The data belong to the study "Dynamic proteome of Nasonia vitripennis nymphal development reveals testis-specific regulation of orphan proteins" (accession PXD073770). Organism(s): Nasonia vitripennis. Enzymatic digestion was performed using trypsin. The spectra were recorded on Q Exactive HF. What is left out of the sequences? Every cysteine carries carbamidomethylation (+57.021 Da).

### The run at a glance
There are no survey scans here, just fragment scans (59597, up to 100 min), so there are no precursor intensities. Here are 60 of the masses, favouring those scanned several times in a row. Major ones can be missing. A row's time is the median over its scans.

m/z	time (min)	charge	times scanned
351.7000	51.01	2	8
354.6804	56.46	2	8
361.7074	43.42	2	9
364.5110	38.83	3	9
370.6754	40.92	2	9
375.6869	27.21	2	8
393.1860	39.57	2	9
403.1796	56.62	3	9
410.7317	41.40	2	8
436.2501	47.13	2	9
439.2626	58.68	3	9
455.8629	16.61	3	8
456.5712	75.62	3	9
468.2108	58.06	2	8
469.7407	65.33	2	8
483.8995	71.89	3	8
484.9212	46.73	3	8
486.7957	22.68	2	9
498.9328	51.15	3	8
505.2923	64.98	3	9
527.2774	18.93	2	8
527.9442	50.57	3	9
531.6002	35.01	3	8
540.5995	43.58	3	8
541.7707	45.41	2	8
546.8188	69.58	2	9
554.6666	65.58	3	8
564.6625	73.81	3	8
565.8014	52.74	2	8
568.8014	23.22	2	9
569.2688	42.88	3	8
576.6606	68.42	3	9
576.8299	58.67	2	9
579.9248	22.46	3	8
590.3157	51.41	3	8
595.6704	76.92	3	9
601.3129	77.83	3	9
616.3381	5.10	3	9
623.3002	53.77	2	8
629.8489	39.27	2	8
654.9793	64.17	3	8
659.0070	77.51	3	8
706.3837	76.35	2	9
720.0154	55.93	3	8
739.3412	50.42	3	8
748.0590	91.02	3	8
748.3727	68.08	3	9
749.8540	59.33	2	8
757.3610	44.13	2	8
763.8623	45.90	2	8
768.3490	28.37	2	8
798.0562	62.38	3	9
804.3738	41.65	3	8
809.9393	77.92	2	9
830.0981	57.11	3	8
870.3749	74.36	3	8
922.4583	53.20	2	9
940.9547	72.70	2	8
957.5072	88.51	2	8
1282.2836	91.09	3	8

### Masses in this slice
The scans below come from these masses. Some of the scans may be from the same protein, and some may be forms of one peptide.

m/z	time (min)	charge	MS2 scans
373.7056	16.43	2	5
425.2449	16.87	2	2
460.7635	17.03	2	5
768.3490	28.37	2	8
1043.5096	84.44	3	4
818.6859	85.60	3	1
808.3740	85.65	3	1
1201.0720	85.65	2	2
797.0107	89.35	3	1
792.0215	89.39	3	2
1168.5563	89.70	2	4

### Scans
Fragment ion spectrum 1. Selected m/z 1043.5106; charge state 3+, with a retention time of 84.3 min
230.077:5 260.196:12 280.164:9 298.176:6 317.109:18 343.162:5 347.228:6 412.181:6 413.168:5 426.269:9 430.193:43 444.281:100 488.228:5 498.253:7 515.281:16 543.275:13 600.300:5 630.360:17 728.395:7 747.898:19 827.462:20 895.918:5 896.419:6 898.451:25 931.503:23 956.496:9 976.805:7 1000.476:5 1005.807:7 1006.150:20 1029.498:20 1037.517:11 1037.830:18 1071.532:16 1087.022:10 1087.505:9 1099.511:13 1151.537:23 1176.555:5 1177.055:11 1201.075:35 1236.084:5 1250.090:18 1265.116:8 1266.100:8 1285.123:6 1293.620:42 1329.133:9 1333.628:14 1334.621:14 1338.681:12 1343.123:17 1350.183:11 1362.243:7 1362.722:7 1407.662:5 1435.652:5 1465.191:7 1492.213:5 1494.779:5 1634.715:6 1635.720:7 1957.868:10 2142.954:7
Candidate sequences: {"LSNDLGKVEDFDWDRPFYPGFWPSLK": "99%"}
Peak annotations: 444.281 -> y4, 430.193 -> b4, 1293.620 -> y21 2+, 1201.075 -> y19 2+, 898.451 -> y14 2+, 1151.537 -> y18 2+, 931.503 -> y8, 1029.498 -> y16 2+, 827.462 -> b8, 747.898 -> y12 2+, 1250.090 -> b21 2+, 1037.830 -> precursor-NH3 3+, 317.109 -> internal SND, 630.360 -> y5, 1343.123 -> b22 2+, 1071.532 -> b10, 515.281 -> a5, 1334.621 -> b22-NH3 2+, 1333.628 -> b12, 543.275 -> b5, 1099.511 -> b18 2+, 260.196 -> y2, 1338.681 -> y11, 1037.517 -> precursor-H2O 3+, 1350.183 -> y22 2+, 1177.055 -> b20 2+ 13C, 1087.022 -> y17 2+, 280.164 -> internal PSL-H2O, 956.496 -> b9, 426.269 -> y4-H2O, 1265.116 -> y20 2+, 728.395 -> b7, 976.805 -> y24 3+, 1635.720 -> b14 13C, 1285.123 -> y21-NH3 2+, 347.228 -> y3, 412.181 -> b4-H2O, 298.176 -> internal PSL, 896.419 -> b15 2+ 13C, 1634.715 -> b14, 413.168 -> b4-NH3, 230.077 -> internal ND, 343.162 -> internal NDL, 1407.662 -> y23 2+, 600.300 -> b6, 1494.779 -> y12, 488.228 -> internal PGFW, 895.918 -> b15 2+, 1176.555 -> b20 2+

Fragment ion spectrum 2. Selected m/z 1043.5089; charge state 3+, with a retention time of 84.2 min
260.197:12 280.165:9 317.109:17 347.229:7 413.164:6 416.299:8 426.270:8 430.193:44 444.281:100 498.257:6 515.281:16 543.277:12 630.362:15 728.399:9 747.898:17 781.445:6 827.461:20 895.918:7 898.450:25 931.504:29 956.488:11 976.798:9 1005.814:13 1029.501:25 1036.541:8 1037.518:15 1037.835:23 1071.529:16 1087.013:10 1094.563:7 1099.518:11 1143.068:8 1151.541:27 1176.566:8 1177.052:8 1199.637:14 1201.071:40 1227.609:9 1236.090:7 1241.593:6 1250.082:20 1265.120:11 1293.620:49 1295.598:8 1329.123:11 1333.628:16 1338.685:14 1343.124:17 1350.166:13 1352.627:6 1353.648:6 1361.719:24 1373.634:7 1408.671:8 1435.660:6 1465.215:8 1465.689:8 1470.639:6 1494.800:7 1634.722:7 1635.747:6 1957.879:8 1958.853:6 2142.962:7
The same precursor as scan 1 and at about the same time. The peaks in common include that scan's y16 2+, y17 2+, y18 2+, y19 2+, y20 2+, y21 2+, y22 2+ and y24 3+.
Candidate sequences: {"LSNDLGKVEDFDWDRPFYPGFWPSLK": "99%"}
Peak annotations: 444.281 -> y4, 1293.620 -> y21 2+, 430.193 -> b4, 1201.071 -> y19 2+, 931.504 -> y8, 1151.541 -> y18 2+, 1029.501 -> y16 2+, 898.450 -> y14 2+, 1037.835 -> precursor-NH3 3+, 827.461 -> b8, 1250.082 -> b21 2+, 1343.124 -> b22 2+, 747.898 -> y12 2+, 317.109 -> internal SND, 515.281 -> a5, 1071.529 -> b10, 1333.628 -> b12, 630.362 -> y5, 1338.685 -> y11, 1005.814 -> y25 3+, 1350.166 -> y22 2+, 260.197 -> y2, 543.277 -> b5, 1099.518 -> b18 2+, 1265.120 -> y20 2+, 1087.013 -> y17 2+, 976.798 -> y24 3+, 728.399 -> b7, 426.270 -> y4-H2O, 1094.563 -> y9, 1494.800 -> y12, 347.229 -> y3, 1634.722 -> b14, 895.918 -> b15 2+, 413.164 -> b4-NH3

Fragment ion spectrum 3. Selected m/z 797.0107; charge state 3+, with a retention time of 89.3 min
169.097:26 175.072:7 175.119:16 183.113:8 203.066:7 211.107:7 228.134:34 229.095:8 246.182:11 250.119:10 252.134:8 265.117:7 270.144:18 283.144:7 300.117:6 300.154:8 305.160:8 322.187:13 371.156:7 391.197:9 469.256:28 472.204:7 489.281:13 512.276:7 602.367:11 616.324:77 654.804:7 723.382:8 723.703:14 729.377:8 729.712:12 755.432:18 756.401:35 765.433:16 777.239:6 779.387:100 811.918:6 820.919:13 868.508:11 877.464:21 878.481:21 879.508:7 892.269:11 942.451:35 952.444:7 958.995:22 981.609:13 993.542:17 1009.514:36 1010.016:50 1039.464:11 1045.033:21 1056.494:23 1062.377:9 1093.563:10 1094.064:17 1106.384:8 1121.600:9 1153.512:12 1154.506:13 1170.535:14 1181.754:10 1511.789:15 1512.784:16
Candidate sequences: {"LNYFTEDIGLNNYYFFFR with an iron(III) ion in place of three protons (+52.911 Da); the site is not settled": "90%"}
Peak annotations: 779.387 -> y5, 616.324 -> y4, 942.451 -> y6, 228.134 -> b2, 469.256 -> y3, 1056.494 -> y7, 175.119 -> y1, 1170.535 -> y8, 322.187 -> y2, 1154.506 -> y8-NH3 13C, 1153.512 -> y8-NH3, 1039.464 -> y7-NH3, 391.197 -> b3, 305.160 -> y2-NH3, 300.154 -> y4-NH3 2+, 211.107 -> b2-NH3

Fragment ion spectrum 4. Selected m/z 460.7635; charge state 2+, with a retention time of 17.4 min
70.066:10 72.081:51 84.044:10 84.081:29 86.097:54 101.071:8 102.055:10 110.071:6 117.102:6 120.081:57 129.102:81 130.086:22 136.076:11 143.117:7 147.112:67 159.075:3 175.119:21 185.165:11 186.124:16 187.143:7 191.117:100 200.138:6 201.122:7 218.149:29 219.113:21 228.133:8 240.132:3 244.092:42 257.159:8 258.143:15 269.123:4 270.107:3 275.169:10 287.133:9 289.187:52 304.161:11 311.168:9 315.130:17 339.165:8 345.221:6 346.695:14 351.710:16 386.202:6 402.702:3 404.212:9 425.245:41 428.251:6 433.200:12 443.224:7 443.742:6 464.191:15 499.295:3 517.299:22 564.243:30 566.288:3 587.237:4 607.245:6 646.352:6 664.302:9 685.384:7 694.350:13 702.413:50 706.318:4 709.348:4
Candidate sequences: {"AFGKLEQK": "99%"}
Peak annotations: 191.117 -> a2, 129.102 -> y1-H2O, 147.112 -> y1, 120.081 -> F immonium, 86.097 -> L/I immonium, 702.413 -> y6, 425.245 -> y7 2+, 84.081 -> K-NH3 immonium, 130.086 -> y1-NH3, 517.299 -> y4, 219.113 -> b2, 351.710 -> y6 2+, 186.124 -> internal GK, 258.143 -> y2-NH3, 102.055 -> E immonium, 275.169 -> y2, 84.044 -> E-H2O immonium, 404.212 -> y3, 257.159 -> y2-H2O, 101.071 -> Q immonium, 685.384 -> y6-NH3, 386.202 -> y3-H2O, 646.352 -> b6, 428.251 -> internal GKLE

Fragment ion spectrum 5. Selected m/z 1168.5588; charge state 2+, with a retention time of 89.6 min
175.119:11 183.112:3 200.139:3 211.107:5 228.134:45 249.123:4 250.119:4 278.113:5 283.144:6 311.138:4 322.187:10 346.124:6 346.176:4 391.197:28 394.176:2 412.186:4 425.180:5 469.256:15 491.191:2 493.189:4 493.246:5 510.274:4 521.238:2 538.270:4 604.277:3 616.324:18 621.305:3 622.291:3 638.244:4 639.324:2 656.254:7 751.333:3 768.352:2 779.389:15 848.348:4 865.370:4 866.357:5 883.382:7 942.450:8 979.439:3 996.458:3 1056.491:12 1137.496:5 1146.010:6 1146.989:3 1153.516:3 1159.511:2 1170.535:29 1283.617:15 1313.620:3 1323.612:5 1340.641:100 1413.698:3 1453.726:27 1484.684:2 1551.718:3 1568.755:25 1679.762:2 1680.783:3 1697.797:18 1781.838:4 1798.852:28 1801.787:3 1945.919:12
Against scan 3, this peptide measures about 52.91 Da lighter. Recurring here: scan 3's y1, y2, y3, y4, y5, y6, y7 and y8.
Candidate sequences: {"LNYFTEDIGLNNYYFFFR": "98%"}
Peak annotations: 1340.641 -> y10, 228.134 -> b2, 1170.535 -> y8, 391.197 -> b3, 1798.852 -> y14, 1453.726 -> y11, 1568.755 -> y12, 616.324 -> y4, 1697.797 -> y13, 1283.617 -> y9, 779.389 -> y5, 469.256 -> y3, 1056.491 -> y7, 1945.919 -> y15, 175.119 -> y1, 322.187 -> y2, 942.450 -> y6, 883.382 -> b7, 283.144 -> internal YF-CO, 346.124 -> internal TED, 1323.612 -> y10-NH3, 211.107 -> b2-NH3, 425.180 -> internal NYF, 278.113 -> internal NY, 866.357 -> b7-NH3, 510.274 -> a4, 311.138 -> internal YF, 493.189 -> internal FTED, 412.186 -> internal YFT, 865.370 -> b7-H2O, 250.119 -> internal NY-CO, 249.123 -> internal FT, 538.270 -> b4, 751.333 -> b6-NH3, 622.291 -> b5-NH3, 621.305 -> b5-H2O, 996.458 -> b8, 979.439 -> b8-NH3, 1551.718 -> y12-NH3, 1153.516 -> y8-NH3, 200.139 -> a2, 768.352 -> b6, 394.176 -> internal YFT-H2O, 521.238 -> b4-NH3

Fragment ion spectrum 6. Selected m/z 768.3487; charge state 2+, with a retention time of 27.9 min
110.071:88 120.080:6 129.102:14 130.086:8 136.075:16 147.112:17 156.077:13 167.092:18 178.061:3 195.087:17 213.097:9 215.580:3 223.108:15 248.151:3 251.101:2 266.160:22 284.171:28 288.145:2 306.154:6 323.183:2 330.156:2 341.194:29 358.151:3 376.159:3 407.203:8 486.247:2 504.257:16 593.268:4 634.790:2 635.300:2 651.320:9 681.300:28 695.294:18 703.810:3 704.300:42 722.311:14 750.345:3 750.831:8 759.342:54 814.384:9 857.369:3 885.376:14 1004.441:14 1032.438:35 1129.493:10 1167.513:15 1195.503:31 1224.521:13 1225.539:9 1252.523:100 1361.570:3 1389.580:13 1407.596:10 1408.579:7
Candidate sequences: {"SYRGEEYFYGHK": "99%"}
Peak annotations: 1252.523 -> b10, 110.071 -> H immonium, 759.342 -> precursor-H2O 2+, 704.300 -> b6-H2O, 1032.438 -> b8, 1195.503 -> b9, 341.194 -> y3, 284.171 -> y2, 266.160 -> y2-H2O, 695.294 -> b11 2+, 167.092 -> internal GH-CO, 147.112 -> y1, 195.087 -> internal GH, 136.075 -> Y immonium, 504.257 -> y4, 1167.513 -> a9, 223.108 -> a2, 129.102 -> y1-H2O, 722.311 -> b6, 1004.441 -> a8, 885.376 -> b7, 1224.521 -> a10, 1389.580 -> b11, 1129.493 -> y9, 651.320 -> y5, 814.384 -> y6, 407.203 -> b3, 130.086 -> y1-NH3, 120.080 -> F immonium, 593.268 -> b5, 358.151 -> internal YGH, 251.101 -> b2, 486.247 -> y4-H2O, 634.790 -> y10-NH3 2+, 323.183 -> y3-H2O

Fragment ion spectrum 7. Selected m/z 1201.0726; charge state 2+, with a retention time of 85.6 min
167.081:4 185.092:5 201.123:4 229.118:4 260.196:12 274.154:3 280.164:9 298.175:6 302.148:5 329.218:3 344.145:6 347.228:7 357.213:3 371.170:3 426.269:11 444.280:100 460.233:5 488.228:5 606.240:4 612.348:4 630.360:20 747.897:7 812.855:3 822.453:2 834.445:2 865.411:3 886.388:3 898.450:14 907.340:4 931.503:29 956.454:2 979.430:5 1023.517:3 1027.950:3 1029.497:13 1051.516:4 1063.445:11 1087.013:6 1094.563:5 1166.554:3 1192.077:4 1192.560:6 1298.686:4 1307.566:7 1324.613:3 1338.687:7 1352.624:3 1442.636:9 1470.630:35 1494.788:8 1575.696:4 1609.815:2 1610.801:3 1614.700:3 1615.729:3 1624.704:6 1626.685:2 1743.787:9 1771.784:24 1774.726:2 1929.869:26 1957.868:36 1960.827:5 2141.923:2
Against scan 2, this peptide measures about 727.37 Da lighter. Recurring here: scan 2's y8, y9, y11, y12, y12 2+, y14 2+, y16 2+ and y17 2+. Shifted by that mass, divided by the ion's charge: that scan's b12 to 606.240 (b5 here), b14 to 907.340 (b7 here), b21 2+ to 886.388 (b14 2+ here), b22 2+ to 979.430 (b15 2+ here).
Candidate sequences: {"VEDFDWDRPFYPGFWPSLK": "99%"}
Peak annotations: 444.280 -> y4, 1957.868 -> b15, 1470.630 -> b11, 931.503 -> y8, 1929.869 -> a15, 1771.784 -> b14, 630.360 -> y5, 898.450 -> y14 2+, 1029.497 -> y16 2+, 260.196 -> y2, 1063.445 -> b8, 426.269 -> y4-H2O, 1442.636 -> a11, 280.164 -> internal PSL-H2O, 1743.787 -> a14, 1494.788 -> y12, 747.897 -> y12 2+, 1338.687 -> y11, 347.228 -> y3, 1307.566 -> b10, 1192.560 -> precursor-NH3 2+, 344.145 -> b3, 298.175 -> internal PSL, 1624.704 -> b13, 1087.013 -> y17 2+, 302.148 -> internal PGF, 185.092 -> internal PS, 488.228 -> internal PGFW, 979.430 -> b15 2+, 1094.563 -> y9, 167.081 -> internal PS-H2O, 229.118 -> b2, 606.240 -> b5, 201.123 -> a2, 907.340 -> b7, 612.348 -> y5-H2O, 371.170 -> internal WPS, 886.388 -> b14 2+, 329.218 -> y3-H2O, 812.855 -> b13 2+, 1027.950 -> b16 2+, 1609.815 -> y13, 834.445 -> y7, 2141.923 -> b17

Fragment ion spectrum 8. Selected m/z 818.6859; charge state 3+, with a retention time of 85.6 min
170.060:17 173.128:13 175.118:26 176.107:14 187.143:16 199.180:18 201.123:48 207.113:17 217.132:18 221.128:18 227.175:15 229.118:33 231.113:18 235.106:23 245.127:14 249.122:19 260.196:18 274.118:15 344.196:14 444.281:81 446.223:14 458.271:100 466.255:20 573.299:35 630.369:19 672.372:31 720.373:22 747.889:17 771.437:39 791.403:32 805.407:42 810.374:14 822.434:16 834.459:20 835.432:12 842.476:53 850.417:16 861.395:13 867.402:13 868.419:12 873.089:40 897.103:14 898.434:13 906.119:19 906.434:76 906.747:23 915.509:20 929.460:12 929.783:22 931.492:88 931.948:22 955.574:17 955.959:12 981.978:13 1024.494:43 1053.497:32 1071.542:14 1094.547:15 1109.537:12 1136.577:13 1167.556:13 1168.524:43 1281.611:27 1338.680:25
Against scan 7, the neutral mass is about 52.91 Da heavier. Recurring here: scan 7's y4, y5, y7, y8, y9, y11, y12 2+ and y14 2+.
Candidate sequences: {"VEDFDWDRPFYPGFWPSLK plus an iron(III) ion in place of three protons (+52.911 Da), site not determined": "90%"}
Peak annotations: 931.492 -> y8, 444.281 -> y4, 201.123 -> a2, 805.407 -> y13 2+, 229.118 -> b2, 1338.680 -> y11, 466.255 -> y8 2+, 834.459 -> y7, 630.369 -> y5, 260.196 -> y2, 747.889 -> y12 2+, 1094.547 -> y9, 898.434 -> y14 2+, 955.959 -> y15 2+

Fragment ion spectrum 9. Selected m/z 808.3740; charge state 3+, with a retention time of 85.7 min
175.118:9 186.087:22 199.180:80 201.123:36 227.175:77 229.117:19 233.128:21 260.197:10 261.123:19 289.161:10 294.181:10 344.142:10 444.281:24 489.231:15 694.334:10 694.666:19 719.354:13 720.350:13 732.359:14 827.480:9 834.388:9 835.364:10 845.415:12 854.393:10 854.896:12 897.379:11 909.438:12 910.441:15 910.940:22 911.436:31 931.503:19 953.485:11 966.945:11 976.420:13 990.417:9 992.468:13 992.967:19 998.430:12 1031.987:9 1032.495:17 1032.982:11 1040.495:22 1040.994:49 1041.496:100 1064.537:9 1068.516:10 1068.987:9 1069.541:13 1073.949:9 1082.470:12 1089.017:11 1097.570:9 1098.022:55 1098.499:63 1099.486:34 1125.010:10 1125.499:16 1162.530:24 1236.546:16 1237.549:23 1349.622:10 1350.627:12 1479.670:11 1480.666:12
Candidate sequences: {"VEDFDWDRPFYPGFWPSLK with a sodium ion in place of a proton (+21.982 Da) (unlocalised)": "40%"}
Peak annotations: 1041.496 -> y16 2+ 13C2, 1098.022 -> y17 2+, 1040.994 -> y16 2+ 13C, 201.123 -> a2, 444.281 -> y4, 1162.530 -> y18 2+, 1040.495 -> y16 2+, 229.117 -> b2, 931.503 -> y8, 1032.495 -> y16-NH3 2+ 13C, 1082.470 -> b17 2+, 966.945 -> y15 2+, 897.379 -> b14 2+, 1089.017 -> y17-H2O 2+, 260.197 -> y2, 344.142 -> b3, 990.417 -> b15 2+, 1031.987 -> y16-NH3 2+, 1073.949 -> b17-NH3 2+

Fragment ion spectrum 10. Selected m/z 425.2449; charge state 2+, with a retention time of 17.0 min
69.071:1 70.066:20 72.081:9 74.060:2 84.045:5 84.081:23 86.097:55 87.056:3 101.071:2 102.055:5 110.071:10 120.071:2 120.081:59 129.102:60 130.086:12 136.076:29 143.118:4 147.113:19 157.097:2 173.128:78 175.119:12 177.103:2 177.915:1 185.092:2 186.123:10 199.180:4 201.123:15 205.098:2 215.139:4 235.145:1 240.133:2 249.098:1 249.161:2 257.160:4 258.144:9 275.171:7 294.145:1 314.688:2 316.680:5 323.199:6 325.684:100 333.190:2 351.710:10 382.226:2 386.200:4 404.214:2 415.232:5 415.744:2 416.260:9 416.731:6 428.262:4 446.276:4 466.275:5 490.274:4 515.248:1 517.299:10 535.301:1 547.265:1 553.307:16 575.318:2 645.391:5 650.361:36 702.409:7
Relative to scan 4, this peptide measures about 71.04 Da lighter. The peaks in common include that scan's y1, y2, y3, y4, y6 and y6 2+. Moved by the same mass: scan 4's b6 to 575.318 (b5 here).
Candidate sequences: {"FGKLEQK": "99%"}
Peak annotations: 129.102 -> y1-H2O, 120.081 -> F immonium, 86.097 -> L/I immonium, 84.081 -> K-NH3 immonium, 147.113 -> y1, 130.086 -> y1-NH3, 351.710 -> y6 2+, 517.299 -> y4, 258.144 -> y2-NH3, 275.171 -> y2, 702.409 -> y6, 323.199 -> y5 2+, 416.731 -> precursor-NH3 2+, 102.055 -> E immonium, 84.045 -> E-H2O immonium, 645.391 -> y5, 446.276 -> b4, 428.262 -> b4-H2O, 257.160 -> y2-H2O, 386.200 -> y3-H2O, 314.688 -> y5-NH3 2+, 177.103 -> a2, 333.190 -> b3, 575.318 -> b5, 101.071 -> Q immonium, 404.214 -> y3, 205.098 -> b2

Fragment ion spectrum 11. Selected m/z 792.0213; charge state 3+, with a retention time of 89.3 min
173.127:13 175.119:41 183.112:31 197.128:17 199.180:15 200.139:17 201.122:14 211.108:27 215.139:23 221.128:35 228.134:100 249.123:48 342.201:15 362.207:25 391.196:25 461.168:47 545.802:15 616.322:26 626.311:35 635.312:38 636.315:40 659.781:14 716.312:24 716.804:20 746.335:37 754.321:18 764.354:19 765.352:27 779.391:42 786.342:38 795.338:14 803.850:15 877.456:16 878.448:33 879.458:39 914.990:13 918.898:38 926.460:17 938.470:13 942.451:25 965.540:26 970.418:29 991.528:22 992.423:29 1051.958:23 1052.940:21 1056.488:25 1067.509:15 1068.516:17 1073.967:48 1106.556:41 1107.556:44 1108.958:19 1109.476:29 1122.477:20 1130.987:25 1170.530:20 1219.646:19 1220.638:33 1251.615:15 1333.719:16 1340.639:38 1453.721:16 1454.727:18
Compared with scan 5, this peptide measures about 37.94 Da heavier. Shared peaks include scan 5's y1, y4, y5, y6, y7, y8, y10 and y11.
Candidate sequences: {"LNYFTEDIGLNNYYFFFR and a calcium ion in place of two protons (+37.947 Da), position not fixed by the fragments": "90%"}
Peak annotations: 228.134 -> b2, 1073.967 -> y16 2+, 779.391 -> y5, 175.119 -> y1, 918.898 -> y14 2+, 1340.639 -> y10, 786.342 -> precursor-NH3 3+, 992.423 -> y15 2+, 211.108 -> b2-NH3, 616.322 -> y4, 1056.488 -> y7, 1130.987 -> y17 2+, 391.196 -> b3, 942.451 -> y6, 716.312 -> y16 3+, 1170.530 -> y8, 1122.477 -> y17-NH3 2+, 1454.727 -> y11 13C, 754.321 -> y17 3+, 200.139 -> a2, 1453.721 -> y11, 803.850 -> y12 2+, 795.338 -> y12-NH3 2+

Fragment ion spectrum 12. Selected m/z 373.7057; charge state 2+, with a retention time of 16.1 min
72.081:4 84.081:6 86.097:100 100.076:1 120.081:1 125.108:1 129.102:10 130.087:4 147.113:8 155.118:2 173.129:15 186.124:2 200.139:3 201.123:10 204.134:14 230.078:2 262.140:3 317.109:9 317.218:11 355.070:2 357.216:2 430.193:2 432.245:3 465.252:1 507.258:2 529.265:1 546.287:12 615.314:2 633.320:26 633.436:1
Candidate sequences: {"LSNDLGK": "99%"}
Peak annotations: 86.097 -> L/I immonium, 633.320 -> y6, 173.129 -> a2, 204.134 -> y2, 546.287 -> y5, 317.218 -> y3, 129.102 -> y1-H2O, 201.123 -> b2, 317.109 -> internal SND, 147.113 -> y1, 84.081 -> K-NH3 immonium, 130.087 -> y1-NH3, 432.245 -> y4, 430.193 -> b4, 615.314 -> y6-H2O, 230.078 -> internal ND, 186.124 -> y2-H2O, 529.265 -> y5-NH3

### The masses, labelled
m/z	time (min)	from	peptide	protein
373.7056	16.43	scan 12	LSNDLGK	Uncharacterized protein (A0A7M6UW47)
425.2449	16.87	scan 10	FGKLEQK	Uncharacterized protein (A0A7M6UW47)
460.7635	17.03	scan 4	AFGKLEQK	Uncharacterized protein (A0A7M6UW47)
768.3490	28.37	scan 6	SYRGEEYFYGHK	Uncharacterized protein (A0A7M6UW47)
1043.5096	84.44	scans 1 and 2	LSNDLGKVEDFDWDRPFYPGFWPSLK	Uncharacterized protein (A0A7M6UW47)
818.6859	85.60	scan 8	VEDFDWDRPFYPGFWPSLK with an iron(III) ion in place of three protons (+52.911 Da); the site is not settled	Uncharacterized protein (A0A7M6UW47)
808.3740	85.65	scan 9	VEDFDWDRPFYPGFWPSLK and a sodium ion in place of a proton (+21.982 Da), position not fixed by the fragments (only a guess)	Uncharacterized protein (A0A7M6UW47), if the peptide is right
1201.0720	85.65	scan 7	VEDFDWDRPFYPGFWPSLK	Uncharacterized protein (A0A7M6UW47)
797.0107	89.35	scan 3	LNYFTEDIGLNNYYFFFR with an iron(III) ion in place of three protons (+52.911 Da) (unlocalised)	Uncharacterized protein (A0A7M6UW47)
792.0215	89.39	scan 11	LNYFTEDIGLNNYYFFFR and a calcium ion in place of two protons (+37.947 Da), position not fixed by the fragments	Uncharacterized protein (A0A7M6UW47)
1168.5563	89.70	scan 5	LNYFTEDIGLNNYYFFFR	Uncharacterized protein (A0A7M6UW47)

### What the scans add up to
- Scans 1, 2, 3, 4, 5, 6, 7, 8, 10, 11 and 12: 7 peptides of Uncharacterized protein (100118565, A0A7M6UW47). These scans cover residues 183-190, 219-236, 253-264 and 275-300 of its 683 residues. Scan 9 may belong here too.